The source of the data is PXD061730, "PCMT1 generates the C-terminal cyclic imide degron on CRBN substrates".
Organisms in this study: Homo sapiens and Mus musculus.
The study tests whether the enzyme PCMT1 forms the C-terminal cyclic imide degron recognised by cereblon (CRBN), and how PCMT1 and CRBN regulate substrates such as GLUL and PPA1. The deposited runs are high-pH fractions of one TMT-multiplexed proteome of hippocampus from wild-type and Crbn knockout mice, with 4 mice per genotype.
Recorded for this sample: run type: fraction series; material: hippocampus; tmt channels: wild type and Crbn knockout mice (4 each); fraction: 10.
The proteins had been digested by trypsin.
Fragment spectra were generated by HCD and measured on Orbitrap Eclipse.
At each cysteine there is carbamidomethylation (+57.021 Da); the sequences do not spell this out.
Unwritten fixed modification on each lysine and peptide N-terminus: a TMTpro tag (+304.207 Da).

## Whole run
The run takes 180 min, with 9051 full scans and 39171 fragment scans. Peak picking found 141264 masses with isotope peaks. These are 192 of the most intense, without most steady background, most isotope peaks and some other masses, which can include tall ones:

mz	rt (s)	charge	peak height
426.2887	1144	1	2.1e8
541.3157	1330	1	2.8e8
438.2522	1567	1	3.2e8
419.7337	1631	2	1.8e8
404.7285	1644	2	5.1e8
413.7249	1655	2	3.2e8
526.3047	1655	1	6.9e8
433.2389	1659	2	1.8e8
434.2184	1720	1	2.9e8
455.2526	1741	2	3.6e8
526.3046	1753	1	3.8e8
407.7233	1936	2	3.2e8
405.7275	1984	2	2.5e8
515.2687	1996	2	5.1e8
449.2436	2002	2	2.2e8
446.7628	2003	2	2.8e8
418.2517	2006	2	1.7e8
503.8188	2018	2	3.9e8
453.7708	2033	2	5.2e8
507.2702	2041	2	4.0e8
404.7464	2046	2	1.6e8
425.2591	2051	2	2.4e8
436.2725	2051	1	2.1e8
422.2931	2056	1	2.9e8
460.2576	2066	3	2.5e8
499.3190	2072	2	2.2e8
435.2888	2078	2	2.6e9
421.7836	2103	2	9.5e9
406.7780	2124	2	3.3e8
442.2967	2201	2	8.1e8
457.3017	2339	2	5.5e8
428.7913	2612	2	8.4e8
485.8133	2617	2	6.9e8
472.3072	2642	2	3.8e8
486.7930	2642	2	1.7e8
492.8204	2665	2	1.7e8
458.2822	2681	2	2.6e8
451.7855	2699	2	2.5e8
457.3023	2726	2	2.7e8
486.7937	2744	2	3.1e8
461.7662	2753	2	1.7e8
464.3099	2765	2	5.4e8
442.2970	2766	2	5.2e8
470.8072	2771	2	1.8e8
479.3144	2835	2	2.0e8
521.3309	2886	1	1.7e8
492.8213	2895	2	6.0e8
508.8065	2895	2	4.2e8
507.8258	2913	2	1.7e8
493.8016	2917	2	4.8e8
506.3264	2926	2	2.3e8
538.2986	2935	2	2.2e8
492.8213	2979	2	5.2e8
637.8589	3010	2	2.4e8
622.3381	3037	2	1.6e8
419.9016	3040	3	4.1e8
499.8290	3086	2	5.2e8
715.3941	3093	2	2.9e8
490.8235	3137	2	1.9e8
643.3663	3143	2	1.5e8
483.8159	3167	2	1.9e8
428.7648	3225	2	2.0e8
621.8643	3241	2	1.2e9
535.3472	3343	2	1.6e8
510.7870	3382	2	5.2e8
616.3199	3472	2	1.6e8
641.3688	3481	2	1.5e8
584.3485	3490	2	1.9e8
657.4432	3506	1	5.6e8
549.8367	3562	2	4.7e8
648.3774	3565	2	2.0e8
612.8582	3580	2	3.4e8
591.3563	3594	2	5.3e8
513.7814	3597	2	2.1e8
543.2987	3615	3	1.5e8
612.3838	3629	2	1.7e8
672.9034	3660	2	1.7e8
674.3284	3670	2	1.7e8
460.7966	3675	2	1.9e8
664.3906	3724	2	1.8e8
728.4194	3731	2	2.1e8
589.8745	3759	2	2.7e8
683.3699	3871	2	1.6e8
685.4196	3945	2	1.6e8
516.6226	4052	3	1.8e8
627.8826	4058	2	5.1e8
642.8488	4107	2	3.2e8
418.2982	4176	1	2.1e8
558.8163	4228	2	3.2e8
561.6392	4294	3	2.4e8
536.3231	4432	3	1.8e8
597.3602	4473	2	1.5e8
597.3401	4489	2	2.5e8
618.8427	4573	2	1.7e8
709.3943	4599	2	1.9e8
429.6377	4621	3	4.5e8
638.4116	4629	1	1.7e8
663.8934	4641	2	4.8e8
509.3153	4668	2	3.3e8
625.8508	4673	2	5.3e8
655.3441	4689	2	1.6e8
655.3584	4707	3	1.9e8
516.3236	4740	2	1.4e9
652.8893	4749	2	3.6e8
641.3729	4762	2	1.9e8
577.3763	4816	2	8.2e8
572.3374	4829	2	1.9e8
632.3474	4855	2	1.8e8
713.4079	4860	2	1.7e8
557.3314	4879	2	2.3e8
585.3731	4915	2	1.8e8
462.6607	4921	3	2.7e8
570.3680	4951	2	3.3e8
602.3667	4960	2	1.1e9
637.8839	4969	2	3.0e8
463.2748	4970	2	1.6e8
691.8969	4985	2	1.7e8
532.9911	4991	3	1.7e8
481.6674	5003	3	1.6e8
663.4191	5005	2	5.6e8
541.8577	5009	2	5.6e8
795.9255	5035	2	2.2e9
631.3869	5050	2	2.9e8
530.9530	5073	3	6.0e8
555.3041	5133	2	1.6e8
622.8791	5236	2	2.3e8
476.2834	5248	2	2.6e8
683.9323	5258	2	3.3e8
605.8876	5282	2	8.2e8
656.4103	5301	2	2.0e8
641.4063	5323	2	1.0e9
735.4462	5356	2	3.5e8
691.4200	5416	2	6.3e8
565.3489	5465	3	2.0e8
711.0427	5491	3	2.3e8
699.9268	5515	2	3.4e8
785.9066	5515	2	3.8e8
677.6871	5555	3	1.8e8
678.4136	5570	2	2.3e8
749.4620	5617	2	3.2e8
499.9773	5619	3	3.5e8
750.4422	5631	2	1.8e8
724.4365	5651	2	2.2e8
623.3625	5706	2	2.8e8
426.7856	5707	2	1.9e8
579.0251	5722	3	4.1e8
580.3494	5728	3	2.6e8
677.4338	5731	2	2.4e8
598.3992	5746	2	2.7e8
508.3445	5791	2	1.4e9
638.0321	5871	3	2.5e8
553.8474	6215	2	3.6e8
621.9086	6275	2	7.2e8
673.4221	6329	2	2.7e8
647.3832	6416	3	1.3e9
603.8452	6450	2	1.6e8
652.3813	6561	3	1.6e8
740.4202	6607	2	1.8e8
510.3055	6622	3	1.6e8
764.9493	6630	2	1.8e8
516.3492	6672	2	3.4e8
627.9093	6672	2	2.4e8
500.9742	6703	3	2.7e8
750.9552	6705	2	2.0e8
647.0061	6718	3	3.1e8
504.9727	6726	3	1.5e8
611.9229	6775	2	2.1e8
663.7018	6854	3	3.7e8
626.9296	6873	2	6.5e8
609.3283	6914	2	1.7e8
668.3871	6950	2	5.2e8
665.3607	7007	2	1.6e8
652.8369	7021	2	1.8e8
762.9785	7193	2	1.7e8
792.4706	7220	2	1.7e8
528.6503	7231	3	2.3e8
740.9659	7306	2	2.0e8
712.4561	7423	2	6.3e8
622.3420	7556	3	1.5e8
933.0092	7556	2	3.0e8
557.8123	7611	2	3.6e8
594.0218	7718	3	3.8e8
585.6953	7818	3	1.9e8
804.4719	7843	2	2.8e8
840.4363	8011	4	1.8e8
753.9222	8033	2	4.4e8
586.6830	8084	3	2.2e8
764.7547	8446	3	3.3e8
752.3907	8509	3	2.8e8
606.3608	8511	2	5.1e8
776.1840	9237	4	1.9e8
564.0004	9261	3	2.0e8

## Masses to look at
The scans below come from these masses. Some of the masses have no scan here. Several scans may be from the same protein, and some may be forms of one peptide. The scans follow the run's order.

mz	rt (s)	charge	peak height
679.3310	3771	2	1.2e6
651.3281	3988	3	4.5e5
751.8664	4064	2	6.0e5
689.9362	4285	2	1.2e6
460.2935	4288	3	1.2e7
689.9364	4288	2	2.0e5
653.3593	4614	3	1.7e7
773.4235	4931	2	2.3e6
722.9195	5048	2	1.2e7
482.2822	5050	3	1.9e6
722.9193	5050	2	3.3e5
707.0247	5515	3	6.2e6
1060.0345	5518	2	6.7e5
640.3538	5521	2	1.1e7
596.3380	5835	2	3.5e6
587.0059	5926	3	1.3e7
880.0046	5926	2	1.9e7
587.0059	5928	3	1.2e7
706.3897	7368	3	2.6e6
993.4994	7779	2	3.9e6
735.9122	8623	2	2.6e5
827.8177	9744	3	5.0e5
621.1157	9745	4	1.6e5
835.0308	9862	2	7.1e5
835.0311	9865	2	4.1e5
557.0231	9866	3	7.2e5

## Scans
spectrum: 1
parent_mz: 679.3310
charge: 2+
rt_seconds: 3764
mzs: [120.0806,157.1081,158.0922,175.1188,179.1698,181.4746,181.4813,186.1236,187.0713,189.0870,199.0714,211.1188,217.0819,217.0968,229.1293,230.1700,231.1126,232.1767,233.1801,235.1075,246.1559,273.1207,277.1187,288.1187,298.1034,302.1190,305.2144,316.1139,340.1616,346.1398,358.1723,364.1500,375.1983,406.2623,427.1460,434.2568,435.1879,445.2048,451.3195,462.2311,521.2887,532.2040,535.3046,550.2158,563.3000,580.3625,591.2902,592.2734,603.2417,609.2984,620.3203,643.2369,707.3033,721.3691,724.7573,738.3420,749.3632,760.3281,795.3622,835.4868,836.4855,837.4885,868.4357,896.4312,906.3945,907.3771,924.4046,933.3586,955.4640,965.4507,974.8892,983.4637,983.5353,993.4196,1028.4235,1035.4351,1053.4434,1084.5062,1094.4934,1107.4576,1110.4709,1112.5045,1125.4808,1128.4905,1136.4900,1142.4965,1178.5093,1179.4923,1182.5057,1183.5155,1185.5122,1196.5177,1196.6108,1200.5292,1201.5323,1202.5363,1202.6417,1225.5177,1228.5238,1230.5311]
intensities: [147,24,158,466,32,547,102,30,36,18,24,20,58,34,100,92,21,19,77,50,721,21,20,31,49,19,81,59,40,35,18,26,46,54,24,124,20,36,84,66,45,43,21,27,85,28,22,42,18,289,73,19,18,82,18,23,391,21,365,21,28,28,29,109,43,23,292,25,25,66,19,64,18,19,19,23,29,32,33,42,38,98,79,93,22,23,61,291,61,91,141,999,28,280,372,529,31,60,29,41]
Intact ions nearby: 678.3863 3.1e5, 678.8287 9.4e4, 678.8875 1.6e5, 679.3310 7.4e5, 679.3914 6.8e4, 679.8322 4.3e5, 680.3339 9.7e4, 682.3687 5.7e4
Peak labels:
  175.12 y1 +R
  246.16 y2 +A
  375.20 y3 +E
  462.23 y4 +S
  609.30 y5 +F
  738.34 y6 +E
  795.36 y7 +G
  924.40 y8 +E
  434.26 b1 +E
  563.30 b2 +E
  620.32 b3 +G
  749.36 b4 +E
  896.43 b5 +F
  983.46 b6 +S
  1112.50 b7 +E
  157.11 y1-H2O
  158.09 y1-NH3
  229.13 y2-NH3
  358.17 y3-NH3
  445.20 y4-NH3
  591.29 y5-H2O
  592.27 y5-NH3
  906.39 y8-H2O
  907.38 y8-NH3
  965.45 b6-H2O
  1094.49 b7-H2O
  406.26 a1
  535.30 a2
  721.37 a4
  868.44 a5
  955.46 a6
  1084.51 a7
  187.07 int EG
  189.09 int SE-CO
  199.07 int SE-H2O
  217.08 int SE
  217.10 int FS-H2O
  235.11 int FS
  277.12 int EF
  288.12 int SEA
  298.10 int EGE-H2O
  316.11 int EGE
  346.14 int EFS-H2O
  364.15 int EFS
  435.19 int FSEA
  120.08 immonium F
  305.21 intact tag
Putative peptide: EEGEFSEAR
Conf.: high, 99%
Source protein: Tubulin alpha-1B chain (Tuba1b, P05213) (or a close relative)

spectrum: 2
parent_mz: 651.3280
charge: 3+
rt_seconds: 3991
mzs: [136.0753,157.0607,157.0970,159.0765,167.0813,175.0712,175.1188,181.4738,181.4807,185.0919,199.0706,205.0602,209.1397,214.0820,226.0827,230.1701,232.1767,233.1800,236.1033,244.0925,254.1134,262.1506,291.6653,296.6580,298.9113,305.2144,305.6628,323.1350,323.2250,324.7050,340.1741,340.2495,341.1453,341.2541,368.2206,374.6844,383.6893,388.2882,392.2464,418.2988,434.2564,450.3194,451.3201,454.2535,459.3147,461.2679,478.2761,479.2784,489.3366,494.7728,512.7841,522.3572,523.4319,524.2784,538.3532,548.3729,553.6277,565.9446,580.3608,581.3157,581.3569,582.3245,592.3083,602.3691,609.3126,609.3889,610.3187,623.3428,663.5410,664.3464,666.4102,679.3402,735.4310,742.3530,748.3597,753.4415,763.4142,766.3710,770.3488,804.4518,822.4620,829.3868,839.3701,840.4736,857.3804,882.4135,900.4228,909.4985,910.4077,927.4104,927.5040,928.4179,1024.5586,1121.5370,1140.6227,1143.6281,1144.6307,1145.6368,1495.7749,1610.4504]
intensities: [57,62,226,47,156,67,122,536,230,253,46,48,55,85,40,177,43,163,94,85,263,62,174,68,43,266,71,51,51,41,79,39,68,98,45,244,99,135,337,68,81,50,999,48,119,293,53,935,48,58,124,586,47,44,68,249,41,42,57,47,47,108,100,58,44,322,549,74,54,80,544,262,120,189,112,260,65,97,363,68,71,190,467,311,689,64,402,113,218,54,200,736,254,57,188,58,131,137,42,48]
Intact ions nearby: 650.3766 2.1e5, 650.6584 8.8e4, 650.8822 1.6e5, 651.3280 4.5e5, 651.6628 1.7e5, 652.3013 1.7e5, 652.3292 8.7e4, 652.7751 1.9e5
Peak labels:
  451.32 y1 +K
  522.36 y2 +A
  609.39 y3 +S
  666.41 y4 +G
  753.44 y5 +S
  840.47 y6 +S
  927.50 y7 +S
  1024.56 y8 +P
  512.78 y8++
  392.25 b1 +S
  479.28 b2 +S
  610.32 b3 +M
  770.35 b4 +C
  857.38 b5 +S
  928.42 b6 +A
  324.71 y4-H2O++
  735.43 y5-H2O
  368.22 y5-H2O++
  822.46 y6-H2O
  909.50 y7-H2O
  461.27 b2-H2O
  592.31 b3-H2O
  839.37 b5-H2O
  910.41 b6-H2O
  582.32 a3
  742.35 a4
  829.39 a5
  900.42 a6
  157.06 int SS-H2O
  157.10 int PS-CO
  159.08 int SA
  167.08 int PS-H2O
  175.07 int SS
  185.09 int PS
  305.21 intact tag
Putative peptide: SSMCSAPSSSGSAK
Conf.: high, 99%
Source protein: MTSS I-BAR domain containing 2 (Mtss2, F7D291)

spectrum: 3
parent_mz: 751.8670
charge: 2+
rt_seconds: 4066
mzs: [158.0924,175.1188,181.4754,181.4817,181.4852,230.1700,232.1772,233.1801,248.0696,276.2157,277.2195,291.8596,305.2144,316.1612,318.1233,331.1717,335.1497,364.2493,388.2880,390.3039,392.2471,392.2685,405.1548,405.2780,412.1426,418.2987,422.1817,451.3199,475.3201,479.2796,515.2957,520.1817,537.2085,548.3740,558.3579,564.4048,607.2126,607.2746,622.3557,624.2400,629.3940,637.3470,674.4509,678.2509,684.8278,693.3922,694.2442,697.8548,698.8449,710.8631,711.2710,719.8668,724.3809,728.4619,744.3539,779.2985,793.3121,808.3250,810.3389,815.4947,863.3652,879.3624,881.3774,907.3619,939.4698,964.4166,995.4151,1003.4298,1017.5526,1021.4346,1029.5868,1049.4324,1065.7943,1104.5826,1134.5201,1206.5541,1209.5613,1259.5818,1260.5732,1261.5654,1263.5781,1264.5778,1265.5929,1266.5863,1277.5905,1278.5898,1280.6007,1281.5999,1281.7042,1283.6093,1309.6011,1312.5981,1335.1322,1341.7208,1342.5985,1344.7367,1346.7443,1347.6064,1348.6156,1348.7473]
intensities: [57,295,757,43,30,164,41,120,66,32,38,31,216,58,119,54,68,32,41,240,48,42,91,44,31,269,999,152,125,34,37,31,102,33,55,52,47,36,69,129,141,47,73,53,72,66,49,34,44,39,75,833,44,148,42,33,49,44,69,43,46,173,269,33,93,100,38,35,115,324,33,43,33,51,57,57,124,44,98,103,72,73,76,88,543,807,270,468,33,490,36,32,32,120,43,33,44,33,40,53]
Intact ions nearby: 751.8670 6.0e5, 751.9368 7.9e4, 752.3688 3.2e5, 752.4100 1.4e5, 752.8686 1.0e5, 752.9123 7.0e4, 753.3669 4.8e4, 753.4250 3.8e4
Peak labels:
  175.12 y1 +R
  335.15 y2 +C
  422.18 y3 +S
  537.21 y4 +D
  624.24 y5 +S
  711.27 y6 +S
  810.34 y7 +V
  881.38 y8 +A
  418.30 b1 +L
  475.32 b2 +G
  622.36 b3 +M[+15.9949]
  693.39 b4 +A
  158.09 y1-NH3
  318.12 y2-NH3
  405.15 y3-NH3
  520.18 y4-NH3
  607.21 y5-NH3
  694.24 y6-NH3
  793.31 y7-NH3
  863.37 y8-H2O
  964.42 y9-CH4SO
  1021.43 y10-CH4SO
  558.36 b3-CH4SO
  629.39 b4-CH4SO
  728.46 b5-CH4SO
  815.49 b6-CH4SO
  1017.55 b8-CH4SO
  1104.58 b9-CH4SO
  390.30 a1
  719.87 precursor-CH4SO++
  305.21 intact tag
Putative peptide: LGM[+15.9949]AVSSDSCR
Conf.: high, 99%
Source protein: COMM domain-containing protein 6 (Commd6, Q3V4B5)

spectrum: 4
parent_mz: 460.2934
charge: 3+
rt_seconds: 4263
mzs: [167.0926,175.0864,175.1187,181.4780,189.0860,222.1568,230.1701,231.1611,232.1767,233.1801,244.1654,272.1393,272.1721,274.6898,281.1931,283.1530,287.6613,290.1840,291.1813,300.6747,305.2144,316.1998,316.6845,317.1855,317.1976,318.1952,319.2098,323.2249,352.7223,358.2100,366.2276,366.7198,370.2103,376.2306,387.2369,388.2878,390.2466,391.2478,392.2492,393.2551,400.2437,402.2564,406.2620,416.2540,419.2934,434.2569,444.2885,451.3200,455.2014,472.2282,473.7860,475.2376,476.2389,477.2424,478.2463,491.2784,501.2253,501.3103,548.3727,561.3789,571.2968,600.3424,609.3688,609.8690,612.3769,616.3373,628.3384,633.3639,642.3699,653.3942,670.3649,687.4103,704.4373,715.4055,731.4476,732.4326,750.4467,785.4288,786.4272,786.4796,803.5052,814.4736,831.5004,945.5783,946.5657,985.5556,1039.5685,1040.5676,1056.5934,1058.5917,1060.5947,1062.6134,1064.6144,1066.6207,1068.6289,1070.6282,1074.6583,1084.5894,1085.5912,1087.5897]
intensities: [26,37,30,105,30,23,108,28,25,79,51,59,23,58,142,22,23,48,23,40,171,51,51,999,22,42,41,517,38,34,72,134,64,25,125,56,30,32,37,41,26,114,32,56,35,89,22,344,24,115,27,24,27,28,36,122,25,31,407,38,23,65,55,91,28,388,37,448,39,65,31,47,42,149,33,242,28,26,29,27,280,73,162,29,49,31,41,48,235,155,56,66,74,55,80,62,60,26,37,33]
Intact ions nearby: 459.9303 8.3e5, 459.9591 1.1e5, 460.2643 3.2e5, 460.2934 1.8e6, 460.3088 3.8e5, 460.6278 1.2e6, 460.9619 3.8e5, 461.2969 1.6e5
Peak labels:
  451.32 y1 +K
  548.37 y2 +P
  274.69 y2++
  231.16 b1++ +R
  633.36 b3 +GD
  317.19 b3++
  732.43 b4 +V
  366.72 b4++
  831.50 b5 +V
  416.25 b5++
  501.31 b2-NH3
  616.34 b3-NH3
  715.41 b4-NH3
  358.21 b4-NH3++
  814.47 b5-NH3
  704.44 a4
  803.51 a5
  305.21 intact tag
Putative peptide: RGDVVPK
Conf.: fairly high, 90%
Source protein: Tubulin alpha-1B chain (Tuba1b, P05213) (or a close relative)

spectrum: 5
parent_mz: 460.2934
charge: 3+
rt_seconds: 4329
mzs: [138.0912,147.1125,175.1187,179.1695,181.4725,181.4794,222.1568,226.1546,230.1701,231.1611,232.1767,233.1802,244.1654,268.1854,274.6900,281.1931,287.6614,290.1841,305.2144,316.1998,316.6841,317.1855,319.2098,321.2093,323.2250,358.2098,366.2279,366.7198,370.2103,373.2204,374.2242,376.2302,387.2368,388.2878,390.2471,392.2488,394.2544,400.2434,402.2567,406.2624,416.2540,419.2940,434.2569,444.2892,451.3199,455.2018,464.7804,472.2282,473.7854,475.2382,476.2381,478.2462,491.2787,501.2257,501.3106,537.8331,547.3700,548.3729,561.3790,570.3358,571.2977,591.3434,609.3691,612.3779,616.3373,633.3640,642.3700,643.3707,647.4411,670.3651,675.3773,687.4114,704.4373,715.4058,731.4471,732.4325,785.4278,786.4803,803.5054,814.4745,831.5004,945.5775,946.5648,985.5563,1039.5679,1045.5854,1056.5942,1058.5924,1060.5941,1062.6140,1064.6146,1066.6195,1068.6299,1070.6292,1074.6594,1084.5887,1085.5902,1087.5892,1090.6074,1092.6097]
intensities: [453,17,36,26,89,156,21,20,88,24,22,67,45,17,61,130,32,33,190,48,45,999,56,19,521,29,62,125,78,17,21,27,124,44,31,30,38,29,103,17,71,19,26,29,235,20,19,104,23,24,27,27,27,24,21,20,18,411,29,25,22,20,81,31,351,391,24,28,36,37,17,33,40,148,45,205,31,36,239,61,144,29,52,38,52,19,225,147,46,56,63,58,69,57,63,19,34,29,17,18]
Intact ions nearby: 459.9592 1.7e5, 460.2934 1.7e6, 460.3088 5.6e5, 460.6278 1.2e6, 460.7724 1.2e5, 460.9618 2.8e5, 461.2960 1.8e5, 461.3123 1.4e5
Same precursor as scan 4. The peaks in common include that scan's b3++, b4, b4++, b5, b5++, y1, y2 and y2++.
Peak labels:
  451.32 y1 +K
  548.37 y2 +P
  274.69 y2++
  647.44 y3 +V
  231.16 b1++ +R
  633.36 b3 +GD
  317.19 b3++
  732.43 b4 +V
  366.72 b4++
  831.50 b5 +V
  416.25 b5++
  464.78 b6++ +P
  501.31 b2-NH3
  616.34 b3-NH3
  715.41 b4-NH3
  358.21 b4-NH3++
  814.47 b5-NH3
  704.44 a4
  803.51 a5
  305.21 intact tag
Putative peptide: RGDVVPK
Conf.: fairly high, 95%
Source protein: Tubulin alpha-1B chain (Tuba1b, P05213) (or a close relative)

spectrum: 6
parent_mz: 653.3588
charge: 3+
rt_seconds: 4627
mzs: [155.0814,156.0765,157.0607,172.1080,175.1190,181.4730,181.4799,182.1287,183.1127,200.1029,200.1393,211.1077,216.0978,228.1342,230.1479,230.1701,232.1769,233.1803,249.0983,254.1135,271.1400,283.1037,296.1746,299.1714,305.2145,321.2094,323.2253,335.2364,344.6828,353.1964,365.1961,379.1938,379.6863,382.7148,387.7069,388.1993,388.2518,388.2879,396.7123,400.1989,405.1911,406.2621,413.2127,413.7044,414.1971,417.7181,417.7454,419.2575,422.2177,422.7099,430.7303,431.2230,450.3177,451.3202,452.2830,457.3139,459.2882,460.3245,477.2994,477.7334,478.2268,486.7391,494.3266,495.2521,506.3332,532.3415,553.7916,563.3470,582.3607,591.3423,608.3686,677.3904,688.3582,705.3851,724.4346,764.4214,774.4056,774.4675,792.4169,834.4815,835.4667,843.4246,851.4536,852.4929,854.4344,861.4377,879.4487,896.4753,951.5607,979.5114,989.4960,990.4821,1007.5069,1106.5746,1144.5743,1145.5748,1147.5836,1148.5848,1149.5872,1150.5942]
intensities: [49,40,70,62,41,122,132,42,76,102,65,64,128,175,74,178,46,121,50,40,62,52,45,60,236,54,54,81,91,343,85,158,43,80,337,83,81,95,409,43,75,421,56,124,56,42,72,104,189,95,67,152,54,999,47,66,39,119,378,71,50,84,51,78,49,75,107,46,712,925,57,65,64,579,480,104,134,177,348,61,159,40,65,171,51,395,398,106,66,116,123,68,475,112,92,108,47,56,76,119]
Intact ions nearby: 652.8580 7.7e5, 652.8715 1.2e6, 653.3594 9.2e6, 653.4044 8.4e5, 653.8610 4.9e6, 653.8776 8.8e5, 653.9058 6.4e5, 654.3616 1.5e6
Peak labels:
  451.32 y1 +K
  582.36 y2 +M
  724.43 y4 +AA
  852.49 y5 +Q
  951.56 y6 +V
  406.26 b1 +T
  477.30 b2 +A
  591.34 b3 +N
  705.39 b4 +N
  792.42 b5 +S
  879.45 b6 +S
  1007.51 b7 +Q
  1106.57 b8 +V
  835.47 y5-NH3
  459.29 b2-H2O
  688.36 b4-NH3
  774.41 b5-H2O
  861.44 b6-H2O
  989.50 b7-H2O
  990.48 b7-NH3
  563.35 a3
  677.39 a4
  764.42 a5
  851.45 a6
  979.51 a7
  172.11 int QA-CO
  200.10 int QA
  200.14 int QV-CO
  216.10 int SQ
  228.13 int QV
  271.14 int QAA
  299.17 int VQA
  305.21 intact tag
Putative peptide: TANNSSQVQAAMK
Conf.: high, 99%
Source protein: Mitochondrial import receptor subunit TOM70 (Tomm70, Q9CZW5)

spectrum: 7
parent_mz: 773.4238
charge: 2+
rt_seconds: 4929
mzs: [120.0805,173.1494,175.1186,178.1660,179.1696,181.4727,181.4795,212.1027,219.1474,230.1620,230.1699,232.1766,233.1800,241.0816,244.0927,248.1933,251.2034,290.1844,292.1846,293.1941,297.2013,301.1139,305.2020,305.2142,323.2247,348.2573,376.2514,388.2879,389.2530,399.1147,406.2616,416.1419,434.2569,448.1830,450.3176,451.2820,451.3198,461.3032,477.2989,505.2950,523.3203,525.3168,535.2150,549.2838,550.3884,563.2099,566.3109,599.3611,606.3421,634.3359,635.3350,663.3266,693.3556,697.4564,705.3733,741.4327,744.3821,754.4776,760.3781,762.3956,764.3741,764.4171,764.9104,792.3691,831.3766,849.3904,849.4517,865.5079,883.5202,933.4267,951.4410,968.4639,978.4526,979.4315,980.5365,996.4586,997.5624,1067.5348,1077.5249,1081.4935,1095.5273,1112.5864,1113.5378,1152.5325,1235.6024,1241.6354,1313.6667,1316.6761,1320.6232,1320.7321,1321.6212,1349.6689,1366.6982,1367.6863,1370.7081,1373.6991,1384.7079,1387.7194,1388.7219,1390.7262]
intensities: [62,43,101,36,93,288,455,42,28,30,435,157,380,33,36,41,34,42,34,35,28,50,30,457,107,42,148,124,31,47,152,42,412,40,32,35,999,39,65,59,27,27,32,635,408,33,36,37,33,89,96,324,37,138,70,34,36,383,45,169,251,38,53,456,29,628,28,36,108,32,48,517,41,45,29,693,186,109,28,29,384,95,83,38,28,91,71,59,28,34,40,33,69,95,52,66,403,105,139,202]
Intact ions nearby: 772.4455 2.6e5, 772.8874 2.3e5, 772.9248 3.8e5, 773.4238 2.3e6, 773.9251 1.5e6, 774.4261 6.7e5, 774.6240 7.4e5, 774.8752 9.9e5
Peak labels:
  451.32 y1 +K
  550.39 y2 +V
  697.46 y3 +F
  754.48 y4 +G
  883.52 y5 +E
  997.56 y6 +N
  1112.59 y7 +D
  434.26 b1 +E
  549.28 b2 +D
  663.33 b3 +N
  792.37 b4 +E
  849.39 b5 +G
  996.46 b6 +F
  1095.53 b7 +V
  865.51 y5-H2O
  980.54 y6-NH3
  831.38 b5-H2O
  978.45 b6-H2O
  979.43 b6-NH3
  1077.52 b7-H2O
  406.26 a1
  635.34 a3
  764.37 a4
  968.46 a6
  1067.53 a7
  764.42 precursor-H2O++
  764.91 precursor-NH3++
  244.09 int NE
  301.11 int NEG
  416.14 int DNEG
  448.18 int NEGF
  120.08 immonium F
  305.21 intact tag
Putative peptide: EDNEGFVK
Conf.: high, 99%
Source protein: C-Jun-amino-terminal kinase-interacting protein 4 (Spag9, Q58A65)

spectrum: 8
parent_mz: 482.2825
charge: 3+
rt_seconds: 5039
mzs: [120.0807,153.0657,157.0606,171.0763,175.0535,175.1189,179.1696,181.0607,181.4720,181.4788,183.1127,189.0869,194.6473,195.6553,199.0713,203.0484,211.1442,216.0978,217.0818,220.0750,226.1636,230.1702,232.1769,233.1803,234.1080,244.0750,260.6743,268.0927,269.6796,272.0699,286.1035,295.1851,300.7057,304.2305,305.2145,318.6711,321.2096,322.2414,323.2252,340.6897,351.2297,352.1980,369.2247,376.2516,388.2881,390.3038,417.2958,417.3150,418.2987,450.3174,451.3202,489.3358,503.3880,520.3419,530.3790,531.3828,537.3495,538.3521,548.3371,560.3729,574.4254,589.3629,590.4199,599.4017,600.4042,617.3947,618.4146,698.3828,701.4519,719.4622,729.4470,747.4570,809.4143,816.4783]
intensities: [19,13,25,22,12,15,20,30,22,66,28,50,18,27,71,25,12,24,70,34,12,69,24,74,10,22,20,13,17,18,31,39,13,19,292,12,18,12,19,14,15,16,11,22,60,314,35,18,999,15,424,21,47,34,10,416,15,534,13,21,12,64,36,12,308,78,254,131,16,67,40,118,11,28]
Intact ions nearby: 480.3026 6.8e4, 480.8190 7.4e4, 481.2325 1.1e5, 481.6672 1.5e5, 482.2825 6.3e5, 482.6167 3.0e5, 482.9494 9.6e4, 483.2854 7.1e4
Peak labels:
  451.32 y1 +K
  226.16 y1++
  538.35 y2 +S
  269.68 y2++
  698.38 y3 +C
  418.30 b1 +I
  531.38 b2 +I
  618.41 b3 +S
  747.46 b4 +E
  520.34 y2-H2O
  260.67 y2-H2O++
  340.69 y3-H2O++
  809.41 y4-H2O
  600.40 b3-H2O
  729.45 b4-H2O
  390.30 a1
  503.39 a2
  590.42 a3
  719.46 a4
  189.09 int SE-CO
  199.07 int SE-H2O
  217.08 int SE
  305.21 intact tag
Putative peptide: IISECSK
Conf.: fairly high, 95%
Source protein: Mitochondrial import receptor subunit TOM70 (Tomm70, Q9CZW5) (or a close relative)

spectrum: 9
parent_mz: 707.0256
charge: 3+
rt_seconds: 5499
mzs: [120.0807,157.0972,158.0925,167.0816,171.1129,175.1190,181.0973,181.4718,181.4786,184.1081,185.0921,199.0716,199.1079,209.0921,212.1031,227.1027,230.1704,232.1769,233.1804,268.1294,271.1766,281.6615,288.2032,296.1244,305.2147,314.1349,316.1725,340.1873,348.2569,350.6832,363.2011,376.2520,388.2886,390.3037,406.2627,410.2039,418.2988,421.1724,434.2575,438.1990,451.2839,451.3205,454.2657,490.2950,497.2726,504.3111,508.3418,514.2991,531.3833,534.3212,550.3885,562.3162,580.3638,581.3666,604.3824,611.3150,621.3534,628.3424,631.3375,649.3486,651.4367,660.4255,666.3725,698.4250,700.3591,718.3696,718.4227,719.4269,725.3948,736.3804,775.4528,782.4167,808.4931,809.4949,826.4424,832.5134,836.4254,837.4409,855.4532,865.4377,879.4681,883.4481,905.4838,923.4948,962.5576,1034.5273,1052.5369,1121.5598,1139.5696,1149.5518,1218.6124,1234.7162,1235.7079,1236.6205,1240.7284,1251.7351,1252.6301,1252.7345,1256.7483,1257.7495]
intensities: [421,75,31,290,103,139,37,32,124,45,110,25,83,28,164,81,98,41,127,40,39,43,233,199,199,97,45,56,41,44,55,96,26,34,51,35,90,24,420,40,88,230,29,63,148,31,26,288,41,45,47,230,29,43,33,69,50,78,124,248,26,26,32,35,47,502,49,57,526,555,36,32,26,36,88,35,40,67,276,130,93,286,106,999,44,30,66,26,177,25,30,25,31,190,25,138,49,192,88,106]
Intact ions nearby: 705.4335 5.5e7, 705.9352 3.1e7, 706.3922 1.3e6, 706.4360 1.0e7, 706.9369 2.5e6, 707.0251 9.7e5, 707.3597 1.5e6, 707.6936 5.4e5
Peak labels:
  175.12 y1 +R
  288.20 y2 +L
  514.30 y4 +PE
  628.34 y5 +N
  725.39 y6 +P
  363.20 y6++
  826.44 y7 +T
  923.49 y8 +P
  1052.54 y9 +E
  1139.57 y10 +S
  1236.62 y11 +P
  434.26 b1 +E
  562.32 b2 +Q
  649.35 b3 +S
  736.38 b4 +S
  883.45 b5 +F
  158.09 y1-NH3
  271.18 y2-NH3
  497.27 y4-NH3
  611.32 y5-NH3
  905.48 y8-H2O
  1034.53 y9-H2O
  1121.56 y10-H2O
  1218.61 y11-H2O
  631.34 b3-H2O
  718.37 b4-H2O
  865.44 b5-H2O
  406.26 a1
  534.32 a2
  621.35 a3
  855.45 a5
  157.10 int PS-CO
  167.08 int PS-H2O
  171.11 int PT-CO
  181.10 int PT-H2O
  184.11 int PN-CO
  185.09 int PS
  199.11 int PT
  209.09 int EP-H2O
  212.10 int PN
  227.10 int EP
  296.12 int PSE-H2O
  314.13 int PSE
  340.19 int PEL
  410.20 int PTPN
  438.20 int PNPE
  120.08 immonium F
  305.21 intact tag
Putative peptide: EQSSFPSEPTPNPELR
Conf.: high, 99%
Source protein: Cdc42 effector protein 1 (Cdc42ep1, Q91W92)

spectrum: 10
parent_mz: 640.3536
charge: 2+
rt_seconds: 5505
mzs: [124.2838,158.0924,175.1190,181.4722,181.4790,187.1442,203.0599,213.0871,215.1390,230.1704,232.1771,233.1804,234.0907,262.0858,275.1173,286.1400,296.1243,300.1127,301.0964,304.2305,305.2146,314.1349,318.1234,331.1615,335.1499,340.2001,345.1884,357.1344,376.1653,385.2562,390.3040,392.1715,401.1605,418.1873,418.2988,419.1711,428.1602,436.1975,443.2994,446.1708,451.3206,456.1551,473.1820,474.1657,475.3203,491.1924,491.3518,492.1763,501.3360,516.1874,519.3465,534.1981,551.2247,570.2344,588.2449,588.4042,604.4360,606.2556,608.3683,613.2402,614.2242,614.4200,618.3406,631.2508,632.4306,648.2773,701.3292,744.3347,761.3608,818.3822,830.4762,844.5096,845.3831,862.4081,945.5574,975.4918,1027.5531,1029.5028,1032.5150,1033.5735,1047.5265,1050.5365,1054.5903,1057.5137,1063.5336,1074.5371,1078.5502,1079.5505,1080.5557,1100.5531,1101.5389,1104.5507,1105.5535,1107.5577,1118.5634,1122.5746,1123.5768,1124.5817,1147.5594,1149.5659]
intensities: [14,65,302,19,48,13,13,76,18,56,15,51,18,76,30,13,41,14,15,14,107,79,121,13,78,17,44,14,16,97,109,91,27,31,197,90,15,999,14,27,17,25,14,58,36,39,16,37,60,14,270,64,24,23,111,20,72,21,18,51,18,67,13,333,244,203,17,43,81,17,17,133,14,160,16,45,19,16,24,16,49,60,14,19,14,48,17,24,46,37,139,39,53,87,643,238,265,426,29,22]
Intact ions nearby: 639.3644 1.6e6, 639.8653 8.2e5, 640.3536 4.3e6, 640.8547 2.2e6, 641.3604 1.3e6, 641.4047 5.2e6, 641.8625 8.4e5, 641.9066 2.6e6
Peak labels:
  175.12 y1 +R
  335.15 y2 +C
  436.20 y3 +T
  551.22 y4 +D
  648.28 y5 +P
  761.36 y6 +L
  862.41 y7 +T
  418.30 b1 +L
  519.35 b2 +T
  632.43 b3 +L
  844.51 b5 +PD
  945.56 b6 +T
  158.09 y1-NH3
  318.12 y2-NH3
  418.19 y3-H2O
  419.17 y3-NH3
  534.20 y4-NH3
  631.25 y5-NH3
  744.33 y6-NH3
  845.38 y7-NH3
  501.34 b2-H2O
  614.42 b3-H2O
  390.30 a1
  491.35 a2
  604.44 a3
  187.14 int TL-CO
  213.09 int PD
  215.14 int TL
  234.09 int TC-CO
  262.09 int TC
  296.12 int PDT-H2O
  314.13 int PDT
  474.17 int PDTC
  305.21 intact tag
Putative peptide: LTLPDTCR
Conf.: high, 99%
Source protein: AP-3 complex subunit beta-2 (Ap3b2, Q9JME5)

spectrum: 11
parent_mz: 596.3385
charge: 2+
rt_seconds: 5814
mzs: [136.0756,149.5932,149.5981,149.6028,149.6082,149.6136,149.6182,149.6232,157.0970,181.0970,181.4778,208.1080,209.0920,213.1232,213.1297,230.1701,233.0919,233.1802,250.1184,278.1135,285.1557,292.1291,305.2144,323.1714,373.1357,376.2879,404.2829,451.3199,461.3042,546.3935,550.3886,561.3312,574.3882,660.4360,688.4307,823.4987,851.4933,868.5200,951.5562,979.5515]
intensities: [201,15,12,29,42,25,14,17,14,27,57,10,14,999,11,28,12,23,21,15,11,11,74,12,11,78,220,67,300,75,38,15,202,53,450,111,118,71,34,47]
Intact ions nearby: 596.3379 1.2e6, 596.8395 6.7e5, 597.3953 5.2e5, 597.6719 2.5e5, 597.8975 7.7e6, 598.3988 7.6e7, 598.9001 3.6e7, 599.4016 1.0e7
Peak labels:
  213.12 y2 +PP
  404.28 b1 +V
  461.30 b2 +G
  574.39 b3 +I
  688.43 b4 +N
  851.49 b5 +Y
  979.55 b6 +Q
  323.17 y3-H2O
  376.29 a1
  546.39 a3
  660.44 a4
  823.50 a5
  951.56 a6
  250.12 int NY-CO
  278.11 int NY
  285.16 int GIN
  292.13 int YQ
  136.08 immonium Y
  305.21 intact tag
Putative peptide: VGINYQPP
Conf.: high, 98%
Source protein: Tubulin alpha-1B chain (Tuba1b, P05213) (or a close relative)

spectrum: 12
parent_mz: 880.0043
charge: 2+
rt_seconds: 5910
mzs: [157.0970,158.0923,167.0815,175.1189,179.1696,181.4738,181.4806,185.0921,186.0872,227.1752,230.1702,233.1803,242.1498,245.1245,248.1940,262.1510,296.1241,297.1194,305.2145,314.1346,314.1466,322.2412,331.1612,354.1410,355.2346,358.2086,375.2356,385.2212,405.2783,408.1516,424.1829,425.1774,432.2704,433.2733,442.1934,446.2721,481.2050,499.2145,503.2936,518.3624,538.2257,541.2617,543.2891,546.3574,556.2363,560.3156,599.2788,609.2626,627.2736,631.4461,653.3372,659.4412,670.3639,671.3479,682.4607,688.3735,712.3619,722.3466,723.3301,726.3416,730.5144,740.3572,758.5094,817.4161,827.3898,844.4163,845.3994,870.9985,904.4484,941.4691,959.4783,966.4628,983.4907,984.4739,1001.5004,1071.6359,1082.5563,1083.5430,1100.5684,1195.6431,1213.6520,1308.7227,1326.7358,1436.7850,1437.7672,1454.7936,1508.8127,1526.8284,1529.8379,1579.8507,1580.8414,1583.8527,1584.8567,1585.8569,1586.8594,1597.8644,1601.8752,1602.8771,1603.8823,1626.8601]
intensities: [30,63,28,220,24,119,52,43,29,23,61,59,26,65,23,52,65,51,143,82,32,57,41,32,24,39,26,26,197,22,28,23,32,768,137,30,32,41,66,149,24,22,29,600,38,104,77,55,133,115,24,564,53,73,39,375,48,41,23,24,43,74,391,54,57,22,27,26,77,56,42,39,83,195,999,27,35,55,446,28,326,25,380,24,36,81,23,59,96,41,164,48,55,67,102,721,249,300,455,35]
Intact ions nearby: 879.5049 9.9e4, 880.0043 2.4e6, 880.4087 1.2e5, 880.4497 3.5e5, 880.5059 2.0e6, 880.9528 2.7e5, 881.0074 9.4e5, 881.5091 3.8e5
Peak labels:
  175.12 y1 +R
  262.15 y2 +S
  375.24 y3 +L
  446.27 y4 +A
  503.29 y5 +G
  560.32 y6 +G
  688.37 y7 +Q
  817.42 y8 +E
  904.45 y9 +S
  1001.50 y10 +P
  1100.57 y11 +V
  1213.65 y12 +I
  1326.74 y13 +L
  433.27 b1 +Q
  546.36 b2 +L
  659.44 b3 +I
  758.51 b4 +V
  1071.64 b7 +PSE
  158.09 y1-NH3
  245.12 y2-NH3
  358.21 y3-NH3
  543.29 y6-NH3
  670.36 y7-H2O
  671.35 y7-NH3
  983.49 y10-H2O
  984.47 y10-NH3
  1082.56 y11-H2O
  1083.54 y11-NH3
  1195.64 y12-H2O
  1308.72 y13-H2O
  405.28 a1
  518.36 a2
  631.45 a3
  730.51 a4
  871.00 precursor-H2O++
  157.10 int PS-CO
  167.08 int PS-H2O
  185.09 int PS
  186.09 int QG
  227.18 int LI
  242.15 int GAL
  296.12 int PSE-H2O
  314.13 int PSE
  314.15 int QGGA
  442.19 int PSEQ
  499.21 int PSEQG
  556.24 int PSEQGG
  305.21 intact tag
Putative peptide: QLIVPSEQGGALSR
Conf.: high, 99%
Source protein: AP-3 complex subunit beta-2 (Ap3b2, Q9JME5)

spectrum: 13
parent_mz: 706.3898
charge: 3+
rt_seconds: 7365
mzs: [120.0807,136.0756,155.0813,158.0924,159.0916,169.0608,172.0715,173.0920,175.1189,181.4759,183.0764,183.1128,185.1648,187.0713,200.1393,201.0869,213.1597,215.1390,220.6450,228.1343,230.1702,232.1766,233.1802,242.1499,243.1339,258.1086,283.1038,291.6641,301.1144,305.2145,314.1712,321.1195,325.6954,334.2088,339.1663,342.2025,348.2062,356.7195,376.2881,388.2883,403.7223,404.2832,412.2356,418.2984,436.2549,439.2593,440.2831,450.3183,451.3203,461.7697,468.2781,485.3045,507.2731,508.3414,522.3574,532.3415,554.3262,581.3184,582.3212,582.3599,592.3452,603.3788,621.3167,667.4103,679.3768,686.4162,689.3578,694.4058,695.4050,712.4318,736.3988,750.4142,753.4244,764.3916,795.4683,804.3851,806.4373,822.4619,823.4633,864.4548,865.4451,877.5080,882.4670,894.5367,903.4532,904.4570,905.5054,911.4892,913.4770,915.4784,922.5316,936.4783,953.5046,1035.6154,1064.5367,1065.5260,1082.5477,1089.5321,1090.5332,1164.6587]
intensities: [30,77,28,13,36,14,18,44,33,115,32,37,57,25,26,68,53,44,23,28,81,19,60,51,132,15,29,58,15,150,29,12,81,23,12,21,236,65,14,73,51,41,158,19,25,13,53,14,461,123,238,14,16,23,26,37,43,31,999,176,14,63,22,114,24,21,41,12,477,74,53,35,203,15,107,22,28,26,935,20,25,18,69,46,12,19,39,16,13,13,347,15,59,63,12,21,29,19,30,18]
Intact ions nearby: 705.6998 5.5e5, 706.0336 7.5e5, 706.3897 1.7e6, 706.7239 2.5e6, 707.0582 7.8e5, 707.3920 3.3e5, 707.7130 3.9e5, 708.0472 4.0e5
Peak labels:
  451.32 y1 +K
  582.36 y2 +M
  753.42 y4 +GN
  882.47 y5 +E
  953.50 y6 +A
  1082.55 y7 +E
  468.28 b1 +Y
  582.32 b2 +N
  695.41 b3 +L
  823.46 b4 +Q
  922.53 b5 +V
  1035.62 b6 +L
  1164.66 b7 +E
  679.38 y3-NH3
  736.40 y4-NH3
  864.45 y5-H2O
  865.45 y5-NH3
  936.48 y6-NH3
  1064.54 y7-H2O
  1065.53 y7-NH3
  806.44 b4-NH3
  905.51 b5-NH3
  440.28 a1
  554.33 a2
  667.41 a3
  795.47 a4
  894.54 a5
  169.06 int EG-H2O
  172.07 int GN
  173.09 int EA-CO
  183.08 int EA-H2O
  185.16 int VL-CO
  187.07 int EG
  200.14 int NL-CO
  201.09 int EA
  213.16 int VL
  215.14 int LE-CO
  228.13 int NL
  242.15 int LQ
  243.13 int LE
  258.11 int AEG
  283.10 int EGN-H2O
  301.11 int EGN
  314.17 int LEA
  342.20 int VLE
  136.08 immonium Y
  305.21 intact tag
Putative peptide: YNLQVLEAEGNMK
Conf.: high, 99%
Source protein: FAD synthase (Flad1, Q8R123)
Probable co-eluting peptide: VQAM[+15.9949]YIWVDGTGEGLR, 3+, precursor 705.70. Ions: y1 175.12, b2 532.34, b3 603.38, y7 689.36, b4 750.41, y8 804.39, y9 903.45, b5 913.48, y10 1089.53

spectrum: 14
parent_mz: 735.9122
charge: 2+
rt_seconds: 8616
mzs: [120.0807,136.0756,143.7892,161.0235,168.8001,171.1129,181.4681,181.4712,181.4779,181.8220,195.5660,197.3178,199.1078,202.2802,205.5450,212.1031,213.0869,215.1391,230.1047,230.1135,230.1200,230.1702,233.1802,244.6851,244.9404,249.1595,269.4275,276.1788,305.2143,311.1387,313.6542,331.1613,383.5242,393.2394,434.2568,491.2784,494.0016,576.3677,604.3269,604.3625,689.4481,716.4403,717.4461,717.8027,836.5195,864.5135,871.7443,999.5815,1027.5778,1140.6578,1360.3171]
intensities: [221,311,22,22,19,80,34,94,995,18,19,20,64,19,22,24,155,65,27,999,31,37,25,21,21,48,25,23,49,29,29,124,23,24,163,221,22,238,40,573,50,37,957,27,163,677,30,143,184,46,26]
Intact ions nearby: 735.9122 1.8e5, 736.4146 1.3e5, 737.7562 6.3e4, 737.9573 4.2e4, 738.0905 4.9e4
Peak labels:
  230.11 y2 +PN
  331.16 y3 +T
  434.26 b1 +E
  491.28 b2 +G
  604.36 b3 +I
  717.45 b4 +L
  864.51 b5 +F
  1027.58 b6 +Y
  1140.66 b7 +I
  212.10 y2-H2O
  213.09 y2-NH3
  576.37 a3
  689.45 a4
  836.52 a5
  999.58 a6
  171.11 int GI
  199.11 int TP
  215.14 int IT
  311.14 int FY
  120.08 immonium F
  136.08 immonium Y
  305.21 intact tag
Putative peptide: EGILFYITPN
Conf.: high, 99%
Source protein: Sodium- and chloride-dependent GABA transporter 1 (Slc6a1, P31648)

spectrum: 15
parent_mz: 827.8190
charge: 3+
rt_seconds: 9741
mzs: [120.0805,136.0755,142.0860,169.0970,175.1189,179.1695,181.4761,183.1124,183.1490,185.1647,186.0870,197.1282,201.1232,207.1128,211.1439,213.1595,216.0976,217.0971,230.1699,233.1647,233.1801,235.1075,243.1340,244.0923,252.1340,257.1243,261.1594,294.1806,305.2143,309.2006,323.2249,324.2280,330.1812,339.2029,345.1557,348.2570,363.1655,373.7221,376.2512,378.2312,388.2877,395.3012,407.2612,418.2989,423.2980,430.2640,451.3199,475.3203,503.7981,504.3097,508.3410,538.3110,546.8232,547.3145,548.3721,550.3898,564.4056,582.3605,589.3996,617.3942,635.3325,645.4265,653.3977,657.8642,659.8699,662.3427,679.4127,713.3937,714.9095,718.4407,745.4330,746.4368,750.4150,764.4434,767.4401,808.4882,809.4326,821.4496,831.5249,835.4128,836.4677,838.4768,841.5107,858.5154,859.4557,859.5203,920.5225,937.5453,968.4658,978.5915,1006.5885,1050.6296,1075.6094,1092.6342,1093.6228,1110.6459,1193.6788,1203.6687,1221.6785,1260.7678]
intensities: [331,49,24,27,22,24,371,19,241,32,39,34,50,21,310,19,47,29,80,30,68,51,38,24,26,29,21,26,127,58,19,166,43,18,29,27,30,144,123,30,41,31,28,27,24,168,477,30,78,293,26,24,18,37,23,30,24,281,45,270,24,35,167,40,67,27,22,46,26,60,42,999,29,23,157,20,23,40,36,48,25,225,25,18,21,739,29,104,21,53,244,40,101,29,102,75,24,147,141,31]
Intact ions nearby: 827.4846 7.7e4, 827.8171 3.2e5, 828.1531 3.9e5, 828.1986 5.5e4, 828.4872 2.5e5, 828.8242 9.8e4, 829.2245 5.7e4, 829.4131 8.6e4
Peak labels:
  451.32 y1 +K
  582.36 y2 +M
  653.40 y3 +A
  767.44 y4 +N
  838.48 y5 +A
  937.55 y6 +V
  1050.63 y7 +L
  1260.77 y9 +PL
  376.25 b1 +A
  504.31 b2 +Q
  617.39 b3 +L
  746.44 b4 +E
  859.52 b5 +L
  1006.59 b6 +F
  1093.62 b7 +S
  1221.68 b8 +Q
  750.42 y4-NH3
  821.45 y5-NH3
  920.52 y6-NH3
  841.51 b5-H2O
  1075.61 b7-H2O
  1203.67 b8-H2O
  348.26 a1
  589.40 a3
  718.44 a4
  831.52 a5
  978.59 a6
  1193.68 a8
  183.15 int PL-CO
  185.16 int LV-CO
  186.09 int AN
  207.11 int FS-CO
  211.14 int PL
  213.16 int LV
  216.10 int SQ
  217.10 int FS-H2O
  233.16 int LF-CO
  235.11 int FS
  243.13 int LE
  257.12 int ANA
  261.16 int LF
  324.23 int PLL
  339.20 int QPL
  345.16 int FSQ-H2O
  363.17 int FSQ
  423.30 int PLLV
  120.08 immonium F
  305.21 intact tag
Putative peptide: AQLELFSQPLLVANAMK
Conf.: high, 99%
Source protein: Isoform 2 of Hyccin 2 (Hycc2, Q8C729-2) (or a close relative)

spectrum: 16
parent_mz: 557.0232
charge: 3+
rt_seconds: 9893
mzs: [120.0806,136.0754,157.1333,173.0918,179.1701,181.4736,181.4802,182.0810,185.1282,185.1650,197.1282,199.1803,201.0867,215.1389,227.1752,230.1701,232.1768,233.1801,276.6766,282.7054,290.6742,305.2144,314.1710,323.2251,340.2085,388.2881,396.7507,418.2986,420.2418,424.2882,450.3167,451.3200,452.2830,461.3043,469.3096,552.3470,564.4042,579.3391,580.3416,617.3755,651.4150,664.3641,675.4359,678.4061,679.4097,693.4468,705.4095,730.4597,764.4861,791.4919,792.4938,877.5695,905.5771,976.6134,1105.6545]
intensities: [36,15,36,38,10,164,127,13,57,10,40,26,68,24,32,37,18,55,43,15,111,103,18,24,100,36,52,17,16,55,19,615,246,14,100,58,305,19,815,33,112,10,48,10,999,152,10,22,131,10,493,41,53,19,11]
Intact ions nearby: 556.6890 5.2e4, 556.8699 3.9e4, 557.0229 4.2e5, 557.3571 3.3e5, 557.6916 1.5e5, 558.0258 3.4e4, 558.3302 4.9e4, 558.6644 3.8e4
Peak labels:
  451.32 y1 +K
  564.40 y2 +L
  282.71 y2++
  693.45 y3 +E
  764.49 y4 +A
  877.57 y5 +L
  452.28 b1 +F
  580.34 b2 +Q
  679.41 b3 +V
  792.49 b4 +L
  905.58 b5 +L
  976.61 b6 +A
  1105.65 b7 +E
  675.44 y3-H2O
  424.29 a1
  552.35 a2
  651.42 a3
  157.13 int LA-CO
  173.09 int AE-CO
  185.13 int LA
  199.18 int LL-CO
  201.09 int AE
  227.18 int LL
  314.17 int LAE
  120.08 immonium F
  305.21 intact tag
Putative peptide: FQVLLAELK
Conf.: high, 99%
Source protein: COMM domain-containing protein 4 (Commd4, Q9CQ02)

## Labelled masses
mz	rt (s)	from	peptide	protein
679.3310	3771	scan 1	EEGEFSEAR	Tuba1b (or a close relative)
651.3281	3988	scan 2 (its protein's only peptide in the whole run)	SSMCSAPSSSGSAK	Mtss2 (rests on one peptide)
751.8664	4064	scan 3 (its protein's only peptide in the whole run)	LGM[+15.9949]AVSSDSCR	Commd6 (rests on one peptide)
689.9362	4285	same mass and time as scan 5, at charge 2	RGDVVPK	Tuba1b (or a close relative)
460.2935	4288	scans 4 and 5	RGDVVPK	Tuba1b (or a close relative)
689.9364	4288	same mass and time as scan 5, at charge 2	RGDVVPK	Tuba1b (or a close relative)
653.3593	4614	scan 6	TANNSSQVQAAMK	Tomm70
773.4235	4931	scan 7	EDNEGFVK	Spag9
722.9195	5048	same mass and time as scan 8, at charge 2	IISECSK	Tomm70 (or a close relative)
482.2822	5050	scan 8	IISECSK	Tomm70 (or a close relative)
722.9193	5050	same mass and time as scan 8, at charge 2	IISECSK	Tomm70 (or a close relative)
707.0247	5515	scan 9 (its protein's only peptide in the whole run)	EQSSFPSEPTPNPELR	Cdc42ep1 (rests on one peptide)
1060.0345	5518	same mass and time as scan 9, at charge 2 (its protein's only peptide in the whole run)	EQSSFPSEPTPNPELR	Cdc42ep1 (rests on one peptide)
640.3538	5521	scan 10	LTLPDTCR	Ap3b2
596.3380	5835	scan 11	VGINYQPP	Tuba1b (or a close relative)
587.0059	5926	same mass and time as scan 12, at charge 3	QLIVPSEQGGALSR	Ap3b2
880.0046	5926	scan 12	QLIVPSEQGGALSR	Ap3b2
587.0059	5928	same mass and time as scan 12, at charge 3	QLIVPSEQGGALSR	Ap3b2
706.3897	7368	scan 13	YNLQVLEAEGNMK	Flad1
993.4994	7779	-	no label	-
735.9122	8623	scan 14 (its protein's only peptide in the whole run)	EGILFYITPN	Slc6a1 (rests on one peptide)
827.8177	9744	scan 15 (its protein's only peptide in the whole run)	AQLELFSQPLLVANAMK	Hycc2 (or a close relative) (rests on one peptide)
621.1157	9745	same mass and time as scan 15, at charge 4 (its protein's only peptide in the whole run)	AQLELFSQPLLVANAMK	Hycc2 (or a close relative) (rests on one peptide)
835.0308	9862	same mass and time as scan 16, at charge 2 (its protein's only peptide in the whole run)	FQVLLAELK	Commd4 (rests on one peptide)
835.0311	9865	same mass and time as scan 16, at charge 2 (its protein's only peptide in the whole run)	FQVLLAELK	Commd4 (rests on one peptide)
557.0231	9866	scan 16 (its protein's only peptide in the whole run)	FQVLLAELK	Commd4 (rests on one peptide)

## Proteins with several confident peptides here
- Scans 1, 4, 5 and 11: 3 peptides of Tubulin alpha-1B chain (Tuba1b, P05213). These scans cover residues 320-326, 353-360 and 414-422 of its 451 residues. Each could also come from a close relative.
- Scans 6 and 8: 2 peptides of Mitochondrial import receptor subunit TOM70 (Tomm70, Q9CZW5). These scans cover residues 316-322 and 454-466 of its 611 residues. 1 of the peptides could also come from a close relative.
- Scans 10 and 12: 2 peptides of AP-3 complex subunit beta-2 (Ap3b2, Q9JME5). These scans cover residues 584-597 and 999-1006 of its 1082 residues.